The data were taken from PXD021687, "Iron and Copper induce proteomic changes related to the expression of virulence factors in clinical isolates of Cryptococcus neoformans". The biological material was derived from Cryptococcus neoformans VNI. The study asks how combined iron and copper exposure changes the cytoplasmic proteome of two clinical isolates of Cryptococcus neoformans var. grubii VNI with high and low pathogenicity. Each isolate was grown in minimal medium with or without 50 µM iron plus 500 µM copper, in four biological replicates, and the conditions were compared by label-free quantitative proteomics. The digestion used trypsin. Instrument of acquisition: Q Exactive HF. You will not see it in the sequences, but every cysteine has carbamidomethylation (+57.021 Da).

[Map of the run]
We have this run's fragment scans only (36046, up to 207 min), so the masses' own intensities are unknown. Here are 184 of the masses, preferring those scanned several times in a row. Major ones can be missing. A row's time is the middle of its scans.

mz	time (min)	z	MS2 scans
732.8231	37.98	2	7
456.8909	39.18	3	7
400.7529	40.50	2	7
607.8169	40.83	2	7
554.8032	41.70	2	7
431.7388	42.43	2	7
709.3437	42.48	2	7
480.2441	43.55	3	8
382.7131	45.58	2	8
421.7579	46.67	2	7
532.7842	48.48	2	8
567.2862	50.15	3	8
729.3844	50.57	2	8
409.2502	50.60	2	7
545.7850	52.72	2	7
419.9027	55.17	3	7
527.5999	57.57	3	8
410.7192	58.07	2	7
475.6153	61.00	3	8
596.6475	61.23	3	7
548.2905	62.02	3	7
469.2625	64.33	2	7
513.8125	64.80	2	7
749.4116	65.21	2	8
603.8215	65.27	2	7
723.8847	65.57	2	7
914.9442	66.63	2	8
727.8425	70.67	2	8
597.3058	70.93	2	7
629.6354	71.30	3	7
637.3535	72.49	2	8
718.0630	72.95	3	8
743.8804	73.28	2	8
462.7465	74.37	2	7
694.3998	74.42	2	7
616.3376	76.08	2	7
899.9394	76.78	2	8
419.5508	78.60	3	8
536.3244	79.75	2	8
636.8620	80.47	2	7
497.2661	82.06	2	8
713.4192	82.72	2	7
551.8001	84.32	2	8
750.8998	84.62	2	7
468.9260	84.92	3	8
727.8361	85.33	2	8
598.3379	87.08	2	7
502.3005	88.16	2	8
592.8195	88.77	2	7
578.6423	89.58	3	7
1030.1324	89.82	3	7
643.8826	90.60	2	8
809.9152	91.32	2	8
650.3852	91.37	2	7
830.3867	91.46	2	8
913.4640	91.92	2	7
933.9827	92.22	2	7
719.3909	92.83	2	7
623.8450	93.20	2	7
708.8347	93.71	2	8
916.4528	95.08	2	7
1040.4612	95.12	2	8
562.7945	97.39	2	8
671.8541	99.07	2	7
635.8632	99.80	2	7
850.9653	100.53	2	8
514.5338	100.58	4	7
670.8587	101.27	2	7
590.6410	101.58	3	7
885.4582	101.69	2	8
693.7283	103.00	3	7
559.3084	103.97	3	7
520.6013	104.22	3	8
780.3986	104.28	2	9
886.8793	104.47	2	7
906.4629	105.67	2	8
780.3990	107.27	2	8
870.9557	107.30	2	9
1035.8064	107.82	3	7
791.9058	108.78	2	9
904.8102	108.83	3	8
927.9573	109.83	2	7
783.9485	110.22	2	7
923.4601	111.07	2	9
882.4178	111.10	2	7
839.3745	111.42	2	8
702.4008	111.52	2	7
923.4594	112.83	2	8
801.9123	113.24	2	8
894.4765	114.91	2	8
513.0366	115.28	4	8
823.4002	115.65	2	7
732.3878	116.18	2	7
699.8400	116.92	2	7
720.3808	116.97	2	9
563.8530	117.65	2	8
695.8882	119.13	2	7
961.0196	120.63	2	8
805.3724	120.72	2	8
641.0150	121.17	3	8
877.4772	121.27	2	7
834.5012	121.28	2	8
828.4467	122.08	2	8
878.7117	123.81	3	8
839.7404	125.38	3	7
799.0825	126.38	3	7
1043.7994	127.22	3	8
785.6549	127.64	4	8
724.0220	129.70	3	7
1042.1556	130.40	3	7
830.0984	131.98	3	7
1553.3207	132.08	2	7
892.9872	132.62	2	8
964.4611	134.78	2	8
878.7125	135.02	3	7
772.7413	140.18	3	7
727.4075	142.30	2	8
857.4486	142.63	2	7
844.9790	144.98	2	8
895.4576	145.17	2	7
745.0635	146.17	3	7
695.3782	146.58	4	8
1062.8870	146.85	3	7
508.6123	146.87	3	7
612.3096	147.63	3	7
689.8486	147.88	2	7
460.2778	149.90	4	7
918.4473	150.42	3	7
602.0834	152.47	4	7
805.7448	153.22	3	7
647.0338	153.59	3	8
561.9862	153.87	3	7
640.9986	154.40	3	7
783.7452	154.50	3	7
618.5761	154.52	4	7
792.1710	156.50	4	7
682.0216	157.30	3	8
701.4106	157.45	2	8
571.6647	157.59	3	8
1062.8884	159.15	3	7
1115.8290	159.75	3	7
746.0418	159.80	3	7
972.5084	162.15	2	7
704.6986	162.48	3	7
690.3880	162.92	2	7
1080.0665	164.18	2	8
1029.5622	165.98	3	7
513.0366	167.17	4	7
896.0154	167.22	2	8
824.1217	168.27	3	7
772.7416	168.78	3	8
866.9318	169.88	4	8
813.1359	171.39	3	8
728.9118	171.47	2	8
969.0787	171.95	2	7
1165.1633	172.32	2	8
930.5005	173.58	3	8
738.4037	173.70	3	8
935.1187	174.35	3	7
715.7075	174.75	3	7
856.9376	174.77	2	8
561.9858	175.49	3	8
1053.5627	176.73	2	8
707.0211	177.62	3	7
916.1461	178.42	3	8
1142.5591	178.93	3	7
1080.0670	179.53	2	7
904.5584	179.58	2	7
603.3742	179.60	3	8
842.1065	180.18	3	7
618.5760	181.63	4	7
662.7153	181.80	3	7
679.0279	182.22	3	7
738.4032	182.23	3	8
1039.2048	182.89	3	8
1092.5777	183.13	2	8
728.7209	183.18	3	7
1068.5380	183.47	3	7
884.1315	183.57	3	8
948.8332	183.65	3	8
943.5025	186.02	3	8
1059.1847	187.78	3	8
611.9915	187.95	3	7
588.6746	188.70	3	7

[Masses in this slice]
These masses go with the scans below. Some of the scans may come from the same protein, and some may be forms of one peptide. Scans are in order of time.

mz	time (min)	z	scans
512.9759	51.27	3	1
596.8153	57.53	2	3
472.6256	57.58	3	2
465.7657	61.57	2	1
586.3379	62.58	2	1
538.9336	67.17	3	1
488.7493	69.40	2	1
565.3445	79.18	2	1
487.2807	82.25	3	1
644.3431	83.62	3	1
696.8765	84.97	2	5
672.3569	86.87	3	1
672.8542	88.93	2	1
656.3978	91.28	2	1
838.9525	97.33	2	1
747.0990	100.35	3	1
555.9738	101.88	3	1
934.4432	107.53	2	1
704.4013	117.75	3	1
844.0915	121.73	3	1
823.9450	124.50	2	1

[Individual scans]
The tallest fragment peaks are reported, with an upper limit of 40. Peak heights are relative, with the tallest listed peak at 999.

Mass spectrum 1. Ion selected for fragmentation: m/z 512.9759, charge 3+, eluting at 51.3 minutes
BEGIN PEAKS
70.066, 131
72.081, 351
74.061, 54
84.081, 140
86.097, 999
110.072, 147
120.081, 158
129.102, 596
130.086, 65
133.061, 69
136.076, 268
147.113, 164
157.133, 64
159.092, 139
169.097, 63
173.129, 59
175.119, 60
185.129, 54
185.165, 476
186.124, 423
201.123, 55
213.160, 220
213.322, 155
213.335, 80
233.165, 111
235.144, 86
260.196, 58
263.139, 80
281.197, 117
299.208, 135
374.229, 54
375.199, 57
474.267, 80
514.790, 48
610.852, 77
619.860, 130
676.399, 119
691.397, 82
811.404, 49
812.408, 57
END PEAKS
Ions assigned:
86.097  imm L/I
129.102  y1-H2O+
186.124  b2+
72.081  imm V
147.113  y1+
110.072  imm H
84.081  imm K-NH3
299.208  b3+
70.066  imm P
619.860  y12++
676.399  y13++
281.197  b3-H2O+
691.397  y7+
610.852  y12-H2O++
130.086  y1-NH3+
169.097  b2-NH3+
260.196  y2+
201.123  y4-NH3++
74.061  y1++
374.229  b7++
514.790  y10++
Peptide call: GKLPLHTVSVSGTLK (confidence 99%)

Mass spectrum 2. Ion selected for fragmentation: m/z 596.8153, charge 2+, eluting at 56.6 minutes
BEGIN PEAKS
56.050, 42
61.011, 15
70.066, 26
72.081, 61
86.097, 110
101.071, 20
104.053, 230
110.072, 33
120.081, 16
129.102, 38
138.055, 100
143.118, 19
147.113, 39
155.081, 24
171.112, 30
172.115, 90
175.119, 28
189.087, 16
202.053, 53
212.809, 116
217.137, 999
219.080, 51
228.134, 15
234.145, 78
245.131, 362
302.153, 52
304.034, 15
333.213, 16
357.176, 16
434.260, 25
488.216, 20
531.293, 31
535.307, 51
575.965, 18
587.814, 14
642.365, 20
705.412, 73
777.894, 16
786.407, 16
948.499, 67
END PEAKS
Ions assigned:
217.137  a2+
245.131  b2+
104.053  imm M
86.097  imm L/I
234.145  y2+
705.412  y7+
948.499  y10+
72.081  imm V
302.153  b3+
535.307  y5+
147.113  y1+
129.102  y1-H2O+
531.293  y11++
171.112  int LG
434.260  y4+
488.216  b5+
143.118  int LG-CO
357.176  int LGGE
333.213  y3+
228.134  int LGG
587.814  prec-H2O++
Peptide call: MLGGEGLTTVSK (confidence 99%)

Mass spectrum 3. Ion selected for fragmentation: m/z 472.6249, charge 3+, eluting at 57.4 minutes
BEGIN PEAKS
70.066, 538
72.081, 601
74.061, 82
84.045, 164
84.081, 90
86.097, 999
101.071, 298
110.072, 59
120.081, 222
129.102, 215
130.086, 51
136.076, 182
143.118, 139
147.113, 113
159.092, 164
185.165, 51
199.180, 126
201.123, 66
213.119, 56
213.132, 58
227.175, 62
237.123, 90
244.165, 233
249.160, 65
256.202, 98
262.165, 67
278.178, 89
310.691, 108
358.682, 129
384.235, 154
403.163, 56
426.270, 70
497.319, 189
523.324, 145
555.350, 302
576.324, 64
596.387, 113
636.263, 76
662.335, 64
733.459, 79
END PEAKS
Ions assigned:
86.097  imm L/I
70.066  imm P
555.350  y5+
101.071  imm Q
244.165  y2+
129.102  y1-H2O+
84.045  imm Q-NH3
523.324  b5+
147.113  y1+
310.691  b6++
84.081  imm K-NH3
278.178  y5++
74.061  y1++
733.459  b7+
426.270  b4+
262.165  b5++
201.123  int IS
130.086  y1-NH3+
Peptide call: KPISPPLQPTIPK (confidence 99%)

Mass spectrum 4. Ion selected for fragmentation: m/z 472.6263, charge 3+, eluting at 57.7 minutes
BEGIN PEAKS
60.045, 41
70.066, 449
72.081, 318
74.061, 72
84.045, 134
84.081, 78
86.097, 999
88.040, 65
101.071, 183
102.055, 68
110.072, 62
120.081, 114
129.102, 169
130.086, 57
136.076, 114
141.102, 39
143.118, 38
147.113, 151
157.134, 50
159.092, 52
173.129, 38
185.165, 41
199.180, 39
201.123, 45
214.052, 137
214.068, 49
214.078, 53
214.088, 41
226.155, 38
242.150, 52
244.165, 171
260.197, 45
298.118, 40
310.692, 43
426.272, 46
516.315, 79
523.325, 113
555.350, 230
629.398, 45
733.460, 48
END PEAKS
Same precursor as scan 3 and at about the same time. The peaks in common include that scan's b4+, b5+, b6++, b7+, y1+, y1++, y2+ and y5+.
Ions assigned:
86.097  imm L/I
70.066  imm P
555.350  y5+
101.071  imm Q
244.165  y2+
129.102  y1-H2O+
147.113  y1+
84.045  imm Q-NH3
523.325  b5+
84.081  imm K-NH3
74.061  y1++
130.086  y1-NH3+
242.150  int LQ
733.460  b7+
426.272  b4+
201.123  int IS
310.692  b6++
60.045  imm S
226.155  b2+
173.129  int IS-CO
Peptide call: KPISPPLQPTIPK (confidence 99%)

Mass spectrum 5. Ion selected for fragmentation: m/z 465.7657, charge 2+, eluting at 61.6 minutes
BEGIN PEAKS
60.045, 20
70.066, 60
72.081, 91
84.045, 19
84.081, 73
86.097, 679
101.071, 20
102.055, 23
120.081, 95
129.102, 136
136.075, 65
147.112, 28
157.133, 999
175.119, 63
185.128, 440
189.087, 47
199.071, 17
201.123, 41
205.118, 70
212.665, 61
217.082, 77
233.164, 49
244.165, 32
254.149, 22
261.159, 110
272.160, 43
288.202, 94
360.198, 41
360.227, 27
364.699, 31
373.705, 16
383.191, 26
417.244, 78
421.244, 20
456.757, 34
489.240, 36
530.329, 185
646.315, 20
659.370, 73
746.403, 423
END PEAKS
Ions assigned:
157.133  a2+
86.097  imm L/I
185.128  b2+
746.403  y6+
530.329  y4+
288.202  y2+
417.244  y3+
217.082  int SE
659.370  y5+
175.119  y1+
189.087  int SE-CO
272.160  b3+
201.123  int LS
456.757  prec-H2O++
244.165  a3+
364.699  y6-H2O++
383.191  b4-H2O+
102.055  imm E
254.149  b3-H2O+
60.045  imm S
421.244  y7-H2O++
84.045  imm E-H2O
199.071  int SE-H2O
373.705  y6++
Peptide call: ALSELELR (confidence 99%)

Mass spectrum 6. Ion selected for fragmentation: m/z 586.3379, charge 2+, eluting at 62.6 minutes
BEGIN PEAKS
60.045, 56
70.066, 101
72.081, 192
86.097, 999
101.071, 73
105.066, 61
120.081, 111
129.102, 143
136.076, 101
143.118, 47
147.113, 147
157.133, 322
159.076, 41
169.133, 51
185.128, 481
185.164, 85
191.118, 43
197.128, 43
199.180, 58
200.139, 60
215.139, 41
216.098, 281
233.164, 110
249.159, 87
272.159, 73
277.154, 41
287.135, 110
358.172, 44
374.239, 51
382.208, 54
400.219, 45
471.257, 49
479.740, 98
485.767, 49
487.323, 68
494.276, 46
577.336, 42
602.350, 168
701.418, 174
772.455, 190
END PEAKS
Ions assigned:
86.097  imm L/I
185.128  b2+
157.133  a2+
216.098  int SQ
72.081  imm V
772.455  y7+
701.418  y6+
602.350  y5+
147.113  y1+
129.102  y1-H2O+
287.135  int ASQ
272.159  b3+
101.071  imm Q
487.323  y4+
60.045  imm S
382.208  b4-H2O+
374.239  y3+
471.257  b5+
485.767  y9-NH3++
494.276  y9++
400.219  b4+
358.172  int ASQA
577.336  prec-H2O++
159.076  int AS
Peptide call: LASQAVDLNLK (confidence 99%)

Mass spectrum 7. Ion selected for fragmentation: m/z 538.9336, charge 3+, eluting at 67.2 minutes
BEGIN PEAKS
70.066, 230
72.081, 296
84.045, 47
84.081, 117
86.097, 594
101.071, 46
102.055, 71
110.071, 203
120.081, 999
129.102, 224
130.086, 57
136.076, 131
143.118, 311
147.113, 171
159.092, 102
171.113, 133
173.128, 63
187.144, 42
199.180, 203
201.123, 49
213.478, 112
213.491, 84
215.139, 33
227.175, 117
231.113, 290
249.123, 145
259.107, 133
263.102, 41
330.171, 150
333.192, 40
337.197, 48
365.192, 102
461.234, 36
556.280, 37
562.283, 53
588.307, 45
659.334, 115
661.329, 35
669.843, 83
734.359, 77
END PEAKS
Ions assigned:
120.081  imm F
86.097  imm L/I
143.118  int GL-CO
70.066  imm P
129.102  y1-H2O+
110.071  imm H
147.113  y1+
330.171  y6++
249.123  a2+
259.107  b2-H2O+
171.113  int GL
84.081  imm K-NH3
659.334  y6+
365.192  int GGLH
669.843  y13++
102.055  a1+
130.086  y1-NH3+
562.283  y5+
201.123  y2-NH3+
84.045  imm E-H2O
101.071  imm Q
556.280  y10++
461.234  y4+
661.329  y13-NH3++
Peptide call: EFGGLHPFAPTDQAK (confidence 90%)

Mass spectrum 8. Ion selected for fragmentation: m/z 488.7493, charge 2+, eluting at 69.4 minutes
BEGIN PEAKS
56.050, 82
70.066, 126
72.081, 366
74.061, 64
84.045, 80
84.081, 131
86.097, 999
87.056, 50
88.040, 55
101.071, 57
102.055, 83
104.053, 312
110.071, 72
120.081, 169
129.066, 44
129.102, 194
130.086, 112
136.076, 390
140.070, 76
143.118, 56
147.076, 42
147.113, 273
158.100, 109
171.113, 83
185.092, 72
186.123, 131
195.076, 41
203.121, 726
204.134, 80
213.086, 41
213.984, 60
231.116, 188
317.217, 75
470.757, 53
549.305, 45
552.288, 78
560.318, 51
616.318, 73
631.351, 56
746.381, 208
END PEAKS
Ions assigned:
86.097  imm L/I
203.121  a2+
72.081  imm V
104.053  imm M
147.113  y1+
746.381  y7+
129.102  y1-H2O+
231.116  b2+
84.081  imm K-NH3
186.123  y2-H2O+
130.086  y1-NH3+
171.113  int LG
204.134  y2+
317.217  y3+
101.071  int AG-CO
631.351  y6+
143.118  int LG-CO
88.040  imm D
560.318  y5+
129.066  int AG
Peptide call: MVDAGWLGK (confidence 99%)

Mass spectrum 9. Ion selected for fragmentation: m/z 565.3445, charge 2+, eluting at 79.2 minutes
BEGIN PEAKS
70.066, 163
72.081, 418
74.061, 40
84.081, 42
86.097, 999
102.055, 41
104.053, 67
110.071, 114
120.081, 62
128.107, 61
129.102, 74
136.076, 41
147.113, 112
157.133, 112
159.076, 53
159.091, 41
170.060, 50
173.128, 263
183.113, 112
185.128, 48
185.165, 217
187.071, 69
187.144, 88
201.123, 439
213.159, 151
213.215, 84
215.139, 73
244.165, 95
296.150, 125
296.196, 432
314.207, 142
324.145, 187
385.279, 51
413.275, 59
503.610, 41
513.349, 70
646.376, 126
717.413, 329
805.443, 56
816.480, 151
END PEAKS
Ions assigned:
86.097  imm L/I
201.123  b2+
296.196  b3-H2O+
72.081  imm V
717.413  y7+
173.128  a2+
185.165  int IV-CO
816.480  y8+
213.159  int IV
314.207  b3+
646.376  y6+
147.113  y1+
183.113  b2-H2O+
187.144  int TI-CO
129.102  y1-H2O+
215.139  int TI
187.071  int AD
413.275  b4+
159.076  int AD-CO
385.279  a4+
84.081  imm K-NH3
74.061  imm T
Peptide call: VTIVAADSLIK (confidence 99%)

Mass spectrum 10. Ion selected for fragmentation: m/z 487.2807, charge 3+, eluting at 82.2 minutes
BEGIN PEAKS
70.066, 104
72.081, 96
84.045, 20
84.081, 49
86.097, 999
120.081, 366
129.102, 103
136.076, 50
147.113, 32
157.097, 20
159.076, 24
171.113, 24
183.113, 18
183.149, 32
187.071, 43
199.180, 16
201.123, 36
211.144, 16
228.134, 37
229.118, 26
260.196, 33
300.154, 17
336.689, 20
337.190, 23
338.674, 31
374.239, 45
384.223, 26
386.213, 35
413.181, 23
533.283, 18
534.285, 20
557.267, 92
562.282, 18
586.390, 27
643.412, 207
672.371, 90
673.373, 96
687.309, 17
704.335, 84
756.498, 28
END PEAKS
Ions assigned:
86.097  imm L/I
120.081  b2-H2O++
643.412  y6+
129.102  y1-H2O+
72.081  imm V
557.267  b5+
704.335  b6+
84.081  imm K-NH3
374.239  y3+
228.134  int IN
260.196  y2+
147.113  y1+
756.498  y7+
586.390  y5+
384.223  int GVIN
171.113  int LG
157.097  int GV
84.045  imm Q-NH3
687.309  b6-NH3+
Peptide call: KQDQGFLGVINIK (confidence 99%)

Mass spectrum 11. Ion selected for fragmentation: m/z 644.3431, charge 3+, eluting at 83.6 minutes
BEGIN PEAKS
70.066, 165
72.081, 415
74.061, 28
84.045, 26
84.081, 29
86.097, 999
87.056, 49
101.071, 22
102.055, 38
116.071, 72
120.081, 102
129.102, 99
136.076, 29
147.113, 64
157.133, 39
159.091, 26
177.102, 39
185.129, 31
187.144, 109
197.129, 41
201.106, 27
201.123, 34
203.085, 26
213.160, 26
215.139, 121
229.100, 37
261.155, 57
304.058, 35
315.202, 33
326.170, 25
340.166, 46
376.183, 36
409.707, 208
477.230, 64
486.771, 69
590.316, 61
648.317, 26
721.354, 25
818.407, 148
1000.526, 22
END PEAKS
Ions assigned:
86.097  imm L/I
72.081  imm V
409.707  b7++
70.066  imm P
818.407  b7+
120.081  imm F
129.102  y1-H2O+
147.113  y1+
102.055  imm E
201.123  y2-NH3+
315.202  y3+
84.081  imm K-NH3
74.061  y1++
84.045  imm E-H2O
213.160  int LV
1000.526  y10+
Peptide call: HHGIEPFLVFDGGPLPAK (confidence 60%)

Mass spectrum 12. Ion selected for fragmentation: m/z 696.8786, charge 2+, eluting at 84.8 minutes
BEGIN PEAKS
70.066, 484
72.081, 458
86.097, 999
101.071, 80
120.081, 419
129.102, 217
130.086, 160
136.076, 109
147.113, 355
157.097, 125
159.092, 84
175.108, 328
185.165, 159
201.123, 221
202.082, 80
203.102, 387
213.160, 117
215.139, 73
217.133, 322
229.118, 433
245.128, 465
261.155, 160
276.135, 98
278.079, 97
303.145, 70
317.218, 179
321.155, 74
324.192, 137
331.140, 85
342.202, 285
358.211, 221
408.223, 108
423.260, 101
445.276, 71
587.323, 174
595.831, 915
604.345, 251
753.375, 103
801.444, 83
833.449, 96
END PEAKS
Ions assigned:
86.097  imm L/I
595.831  y10++
70.066  imm P
245.128  int PF
72.081  imm V
120.081  imm F
203.102  b2+
147.113  y1+
175.108  a2+
217.133  int PF-CO
604.345  y5+
358.211  int PFL
129.102  y1-H2O+
587.323  y5-NH3+
130.086  y1-NH3+
261.155  y2+
408.223  y3+
833.449  y7+
101.071  imm Q
215.139  int LT
Peptide call: TTPFLTQPVFNK (confidence 99%)

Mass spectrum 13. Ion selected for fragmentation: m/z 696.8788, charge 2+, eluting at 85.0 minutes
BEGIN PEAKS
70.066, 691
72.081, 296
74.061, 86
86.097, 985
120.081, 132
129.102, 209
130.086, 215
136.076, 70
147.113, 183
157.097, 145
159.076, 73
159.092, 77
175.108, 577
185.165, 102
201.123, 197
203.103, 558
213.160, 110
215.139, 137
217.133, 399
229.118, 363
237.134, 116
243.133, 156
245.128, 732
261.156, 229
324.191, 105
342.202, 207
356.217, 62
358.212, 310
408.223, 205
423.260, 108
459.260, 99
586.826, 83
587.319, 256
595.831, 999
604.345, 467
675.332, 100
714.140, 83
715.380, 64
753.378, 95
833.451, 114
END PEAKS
The same precursor as scan 12 and at about the same time. Shared peaks include that scan's b2+, y1+, y2+, y3+, y5+, y7+ and y10++.
Ions assigned:
595.831  y10++
86.097  imm L/I
245.128  int PF
70.066  imm P
175.108  a2+
203.103  b2+
604.345  y5+
217.133  int PF-CO
358.212  int PFL
72.081  imm V
587.319  y5-NH3+
261.156  y2+
130.086  y1-NH3+
129.102  y1-H2O+
408.223  y3+
147.113  y1+
215.139  int LT
120.081  imm F
833.451  y7+
459.260  int TPFL
74.061  a1+
586.826  y10-H2O++
715.380  y6-NH3+
Peptide call: TTPFLTQPVFNK (confidence 99%)

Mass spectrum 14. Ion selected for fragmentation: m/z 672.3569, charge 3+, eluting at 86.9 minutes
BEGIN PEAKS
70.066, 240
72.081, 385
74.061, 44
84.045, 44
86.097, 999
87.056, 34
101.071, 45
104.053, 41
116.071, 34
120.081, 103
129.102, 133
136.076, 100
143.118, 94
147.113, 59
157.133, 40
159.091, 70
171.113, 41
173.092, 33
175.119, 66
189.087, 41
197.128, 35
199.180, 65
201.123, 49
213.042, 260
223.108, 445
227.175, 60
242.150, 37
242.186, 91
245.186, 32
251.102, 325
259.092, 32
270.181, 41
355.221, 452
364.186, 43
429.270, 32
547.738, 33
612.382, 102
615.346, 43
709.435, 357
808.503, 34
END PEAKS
Ions assigned:
86.097  imm L/I
355.221  y6++
223.108  a2+
72.081  imm V
709.435  y6+
251.102  b2+
70.066  imm P
612.382  y5+
136.076  imm Y
143.118  int IG-CO
175.119  y1+
101.071  imm Q
84.045  imm Q-NH3
364.186  b3+
171.113  int IG
104.053  imm M
242.150  int IQ
197.128  int VP
87.056  imm N
808.503  y7+
547.738  b10++
Peptide call: SYIGMGYHNAIVPPVIQR (confidence 90%)

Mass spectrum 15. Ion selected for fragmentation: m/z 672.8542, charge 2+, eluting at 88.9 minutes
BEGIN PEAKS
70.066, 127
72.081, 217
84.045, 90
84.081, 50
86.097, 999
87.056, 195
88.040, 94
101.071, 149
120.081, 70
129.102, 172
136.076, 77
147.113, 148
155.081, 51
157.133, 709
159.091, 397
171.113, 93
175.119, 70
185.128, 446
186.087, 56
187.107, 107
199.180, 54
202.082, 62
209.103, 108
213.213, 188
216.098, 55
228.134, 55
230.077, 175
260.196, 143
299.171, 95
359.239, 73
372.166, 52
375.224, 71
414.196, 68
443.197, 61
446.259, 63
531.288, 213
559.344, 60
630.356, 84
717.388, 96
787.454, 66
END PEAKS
Ions assigned:
86.097  imm L/I
157.133  a2+
185.128  b2+
87.056  imm N
230.077  int ND
129.102  y1-H2O+
147.113  y1+
260.196  y2+
299.171  b3+
88.040  imm D
375.224  y3+
414.196  b4+
787.454  y7+
446.259  y4+
202.082  int ND-CO
559.344  y5+
228.134  int LN
84.081  imm K-NH3
Peptide call: ALNDGSLDLADLK (confidence 99%)

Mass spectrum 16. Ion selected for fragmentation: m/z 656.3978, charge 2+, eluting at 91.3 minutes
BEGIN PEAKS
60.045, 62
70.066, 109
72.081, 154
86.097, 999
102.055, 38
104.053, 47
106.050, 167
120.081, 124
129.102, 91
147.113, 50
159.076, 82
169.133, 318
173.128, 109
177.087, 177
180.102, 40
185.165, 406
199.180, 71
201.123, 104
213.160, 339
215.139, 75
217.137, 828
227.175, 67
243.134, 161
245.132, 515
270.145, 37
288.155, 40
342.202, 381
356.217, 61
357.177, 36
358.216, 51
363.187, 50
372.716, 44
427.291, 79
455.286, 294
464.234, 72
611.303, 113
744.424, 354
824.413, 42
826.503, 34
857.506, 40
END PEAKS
Ions assigned:
86.097  imm L/I
185.165  a2+
342.202  b3+
744.424  y7+
213.160  b2+
455.286  b4+
243.134  int EI
72.081  imm V
70.066  imm P
129.102  y1-H2O+
427.291  a4+
215.139  int EI-CO
199.180  int II-CO
227.175  int II
60.045  imm S
356.217  int EII
147.113  y1+
372.716  y7++
857.506  y8+
102.055  imm E
Peptide call: LVEIIPALQTSK (confidence 90%)

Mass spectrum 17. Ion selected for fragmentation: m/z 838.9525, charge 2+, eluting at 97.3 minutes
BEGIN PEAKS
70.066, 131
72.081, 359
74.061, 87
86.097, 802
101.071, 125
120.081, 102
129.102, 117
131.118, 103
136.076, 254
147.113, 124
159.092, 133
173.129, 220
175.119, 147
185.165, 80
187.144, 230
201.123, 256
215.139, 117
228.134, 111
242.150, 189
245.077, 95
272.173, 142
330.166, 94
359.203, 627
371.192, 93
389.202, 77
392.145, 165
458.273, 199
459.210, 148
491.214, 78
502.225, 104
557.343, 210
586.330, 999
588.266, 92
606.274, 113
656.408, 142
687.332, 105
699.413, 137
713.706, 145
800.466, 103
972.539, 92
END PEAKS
Ions assigned:
586.330  y5+
86.097  imm L/I
72.081  imm V
187.144  a2+
392.145  int DEF
459.210  b4+
175.119  y1+
699.413  y6+
70.066  imm P
101.071  imm Q
215.139  b2+
606.274  b5+
228.134  int QV
687.332  b6-H2O+
800.466  y7+
120.081  imm F
245.077  int DE
330.166  b3+
588.266  b5-H2O+
972.539  y9+
74.061  a1+
491.214  int DEFV
Peptide call: TLDEFVATTIPSQVR (confidence 90%)
Looks chimeric with: SLDTDEFNVVVVSPR [z=2] - b2+ 201.123, y2+ 272.173, y3+ 359.203, y4+ 458.273, y5+ 557.343, y6+ 656.408

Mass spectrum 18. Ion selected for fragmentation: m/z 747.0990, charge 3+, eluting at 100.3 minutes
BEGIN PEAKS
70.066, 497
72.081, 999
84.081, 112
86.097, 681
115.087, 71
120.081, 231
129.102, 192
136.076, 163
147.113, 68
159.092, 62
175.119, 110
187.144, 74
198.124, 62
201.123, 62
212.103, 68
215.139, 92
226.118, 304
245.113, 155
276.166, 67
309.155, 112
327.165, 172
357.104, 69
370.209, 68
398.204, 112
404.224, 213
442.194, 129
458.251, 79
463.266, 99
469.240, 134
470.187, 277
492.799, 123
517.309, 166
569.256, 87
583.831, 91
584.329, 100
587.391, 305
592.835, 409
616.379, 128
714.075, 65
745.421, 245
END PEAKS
Ions assigned:
72.081  imm V
86.097  imm L/I
70.066  imm P
592.835  y10++
587.391  b5+
226.118  int PQ
745.421  y6+
120.081  imm F
404.224  y3+
327.165  int PQT
517.309  y4+
616.379  y5+
492.799  b9++
84.081  imm K-NH3
398.204  int VSPN
309.155  int PQT-H2O
175.119  y1+
584.329  y10-H2O++ iso1
215.139  int TI
583.831  y10-H2O++
187.144  int TI-CO
212.103  int PN
276.166  y2+
198.124  int PQ-CO
Peptide call: KVFLVSPNVAPQTIEVLQTR (confidence 90%)

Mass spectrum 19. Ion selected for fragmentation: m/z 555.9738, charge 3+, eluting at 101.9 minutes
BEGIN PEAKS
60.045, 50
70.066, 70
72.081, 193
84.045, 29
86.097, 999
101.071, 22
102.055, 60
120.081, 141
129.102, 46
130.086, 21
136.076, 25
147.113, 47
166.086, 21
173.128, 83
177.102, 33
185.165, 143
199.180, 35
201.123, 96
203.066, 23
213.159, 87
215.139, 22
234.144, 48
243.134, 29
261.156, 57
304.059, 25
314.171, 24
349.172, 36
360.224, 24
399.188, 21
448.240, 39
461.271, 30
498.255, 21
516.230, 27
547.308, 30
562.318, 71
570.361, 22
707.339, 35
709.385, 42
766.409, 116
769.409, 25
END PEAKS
Ions assigned:
86.097  imm L/I
72.081  imm V
185.165  a2+
120.081  imm F
766.409  y7+
201.123  int LS
213.159  b2+
173.128  int LS-CO
562.318  y5+
102.055  imm E
261.156  y2+
60.045  imm S
147.113  y1+
129.102  y1-H2O+
709.385  y6+
461.271  y4+
84.045  imm E-H2O
769.409  b8-H2O+
360.224  y3+
498.255  b5-H2O+
130.086  y1-NH3+
Peptide call: VLSESLASLGFTTVNK (confidence 99%)

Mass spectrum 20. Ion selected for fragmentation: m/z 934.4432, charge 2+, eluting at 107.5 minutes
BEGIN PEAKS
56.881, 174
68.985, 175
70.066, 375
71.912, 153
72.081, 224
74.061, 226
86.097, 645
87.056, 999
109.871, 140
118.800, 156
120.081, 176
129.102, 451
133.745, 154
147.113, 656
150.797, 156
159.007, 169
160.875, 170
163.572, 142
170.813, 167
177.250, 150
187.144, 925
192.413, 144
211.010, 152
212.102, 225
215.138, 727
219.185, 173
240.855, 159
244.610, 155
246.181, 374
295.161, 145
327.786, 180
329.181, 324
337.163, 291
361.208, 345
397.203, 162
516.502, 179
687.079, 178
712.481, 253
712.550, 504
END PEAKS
Ions assigned:
87.056  imm N
187.144  a2+
215.138  b2+
147.113  y1+
86.097  imm L/I
129.102  y1-H2O+
70.066  imm P
246.181  y2+
361.208  y3+
329.181  b3+
74.061  a1+
212.102  int NP
72.081  imm V
120.081  imm F
Peptide call: TLNPYWNENFDIDVK (confidence 90%)

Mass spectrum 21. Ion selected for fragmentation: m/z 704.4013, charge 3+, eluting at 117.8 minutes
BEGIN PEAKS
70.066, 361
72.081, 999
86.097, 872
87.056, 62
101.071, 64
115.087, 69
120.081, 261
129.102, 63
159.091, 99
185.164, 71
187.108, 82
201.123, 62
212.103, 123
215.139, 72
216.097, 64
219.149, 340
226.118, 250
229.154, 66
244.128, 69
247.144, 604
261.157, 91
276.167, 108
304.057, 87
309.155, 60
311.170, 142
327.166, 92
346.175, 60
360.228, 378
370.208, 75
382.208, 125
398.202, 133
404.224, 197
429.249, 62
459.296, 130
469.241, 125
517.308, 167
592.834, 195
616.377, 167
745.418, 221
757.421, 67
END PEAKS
Compared with scan 18, this peptide measures about 128.09 Da lighter. The peaks in common include scan 18's y2+, y3+, y4+, y5+, y6+ and y10++. Moved by the same mass: scan 18's b5+ to 459.296 (b4+ here).
Ions assigned:
72.081  imm V
86.097  imm L/I
247.144  b2+
360.228  b3+
70.066  imm P
219.149  a2+
120.081  imm F
226.118  int PQ
745.418  y6+
404.224  y3+
592.834  y10++
616.377  y5+
517.308  y4+
311.170  int PNV
398.202  int VSPN
459.296  b4+
382.208  int PNVA
212.103  int PN
276.167  y2+
327.166  int PQT
261.157  int FL
187.108  int VS
215.139  int TI
757.421  b7+
101.071  imm Q
87.056  imm N
309.155  int PQT-H2O
Peptide call: VFLVSPNVAPQTIEVLQTR (confidence 99%)

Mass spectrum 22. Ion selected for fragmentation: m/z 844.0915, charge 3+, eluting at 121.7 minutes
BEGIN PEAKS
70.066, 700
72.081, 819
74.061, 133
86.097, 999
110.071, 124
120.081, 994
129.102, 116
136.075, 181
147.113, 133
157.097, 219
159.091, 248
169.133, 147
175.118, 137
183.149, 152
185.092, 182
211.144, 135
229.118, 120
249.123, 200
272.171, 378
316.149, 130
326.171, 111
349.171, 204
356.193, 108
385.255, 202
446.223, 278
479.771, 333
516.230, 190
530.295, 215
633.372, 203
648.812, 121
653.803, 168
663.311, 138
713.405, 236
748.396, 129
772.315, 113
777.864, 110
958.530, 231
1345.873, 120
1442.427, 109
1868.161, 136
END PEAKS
Ions assigned:
86.097  imm L/I
120.081  imm F
72.081  imm V
70.066  imm P
272.171  y2+
479.771  y8++
958.530  y8+
157.097  a2+
530.295  y9++
633.372  y5+
385.255  y3+
249.123  int FT
185.092  b2+
653.803  b13-H2O++
183.149  int PL-CO
175.118  y1+
211.144  int PL
74.061  imm T
748.396  y6+
110.071  imm H
229.118  int LD
326.171  int PLD
777.864  b15-H2O++
Peptide call: SPSESFHPAPTSVFTPLDTFLPR (confidence 90%)

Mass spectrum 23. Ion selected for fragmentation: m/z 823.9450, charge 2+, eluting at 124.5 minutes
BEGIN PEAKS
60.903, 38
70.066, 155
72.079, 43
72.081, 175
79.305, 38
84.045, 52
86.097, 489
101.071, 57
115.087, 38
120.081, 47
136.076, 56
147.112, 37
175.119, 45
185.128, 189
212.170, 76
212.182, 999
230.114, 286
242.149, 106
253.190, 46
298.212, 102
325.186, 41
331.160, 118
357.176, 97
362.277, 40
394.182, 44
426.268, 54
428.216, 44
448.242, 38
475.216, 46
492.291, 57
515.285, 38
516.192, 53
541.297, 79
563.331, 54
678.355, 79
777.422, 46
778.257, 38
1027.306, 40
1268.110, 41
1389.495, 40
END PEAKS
Ions assigned:
86.097  imm L/I
185.128  b2+
72.081  imm V
242.149  int AGL
298.212  b3+
357.176  int LQD
541.297  b5+
678.355  y6+
101.071  imm Q
492.291  y4+
563.331  y5+
426.268  b4+
84.045  imm E-H2O
120.081  imm F
777.422  y7+
175.119  y1+
428.216  int ALQD
Peptide call: IALQDLESVDAGLFR (confidence 99%)

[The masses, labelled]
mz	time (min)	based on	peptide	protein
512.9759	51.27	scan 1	GKLPLHTVSVSGTLK	Ubiquitin-like modifier-activating enzyme ATG7 (J9VS05)
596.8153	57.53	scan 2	MLGGEGLTTVSK	Glycine cleavage system P protein (J9VU52)
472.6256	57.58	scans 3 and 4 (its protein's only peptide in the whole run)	KPISPPLQPTIPK	Phytanoyl-CoA dioxygenase (J9VYC9) (rests on one peptide)
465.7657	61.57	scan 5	ALSELELR	Glycine cleavage system P protein (J9VU52)
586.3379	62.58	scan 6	LASQAVDLNLK	Ubiquitin-like modifier-activating enzyme ATG7 (J9VS05)
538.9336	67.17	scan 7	EFGGLHPFAPTDQAK	Glycine cleavage system P protein (J9VU52)
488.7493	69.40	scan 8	MVDAGWLGK	3-hydroxybutyryl-CoA dehydrogenase (J9VUS0)
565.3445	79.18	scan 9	VTIVAADSLIK	E3 ubiquitin-protein ligase (J9VZ98)
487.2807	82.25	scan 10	KQDQGFLGVINIK	E3 ubiquitin-protein ligase (J9VZ98)
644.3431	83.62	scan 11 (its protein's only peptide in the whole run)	HHGIEPFLVFDGGPLPAK (uncertain)	Exonuclease 1 (J9VF93), if the peptide is right (rests on one peptide)
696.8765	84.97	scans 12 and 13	TTPFLTQPVFNK	Glycine cleavage system P protein (J9VU52)
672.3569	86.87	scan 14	SYIGMGYHNAIVPPVIQR	Glycine cleavage system P protein (J9VU52)
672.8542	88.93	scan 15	ALNDGSLDLADLK	Glycine cleavage system P protein (J9VU52)
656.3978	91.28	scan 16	LVEIIPALQTSK	3-hydroxybutyryl-CoA dehydrogenase (J9VUS0)
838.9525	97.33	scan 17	TLDEFVATTIPSQVR	Glycine cleavage system P protein (J9VU52)
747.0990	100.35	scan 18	KVFLVSPNVAPQTIEVLQTR	Glycine cleavage system P protein (J9VU52)
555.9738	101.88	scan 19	VLSESLASLGFTTVNK	Glycine cleavage system P protein (J9VU52)
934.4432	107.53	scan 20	TLNPYWNENFDIDVK	E3 ubiquitin-protein ligase (J9VZ98)
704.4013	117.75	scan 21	VFLVSPNVAPQTIEVLQTR	Glycine cleavage system P protein (J9VU52)
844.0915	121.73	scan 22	SPSESFHPAPTSVFTPLDTFLPR	Glycine cleavage system P protein (J9VU52)
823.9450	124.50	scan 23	IALQDLESVDAGLFR	E3 ubiquitin-protein ligase (J9VZ98)

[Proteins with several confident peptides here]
- Scans 1 and 6: 2 peptides of Ubiquitin-like modifier-activating enzyme ATG7 (CNAG_04538, J9VS05). These scans cover residues 79-93 and 309-319 of its 664 residues.
- Scans 2, 5, 7, 12, 13, 14, 15, 17, 18, 19, 21 and 22: 11 peptides of Glycine cleavage system P protein (CNAG_01594, J9VU52). These scans cover residues 54-76, 96-110, 126-133, 148-165, 240-259, 446-461, 558-569, 617-631, 712-724 and 859-870 of its 1047 residues.
- Scans 8 and 16: 2 peptides of 3-hydroxybutyryl-CoA dehydrogenase (CNAG_03134, J9VUS0). These scans cover residues 171-182 and 286-294 of its 305 residues.
- Scans 9, 10, 20 and 23: 4 peptides of E3 ubiquitin-protein ligase (CNAG_05355, J9VZ98). These scans cover residues 18-28, 57-71, 89-101 and 603-617 of its 833 residues.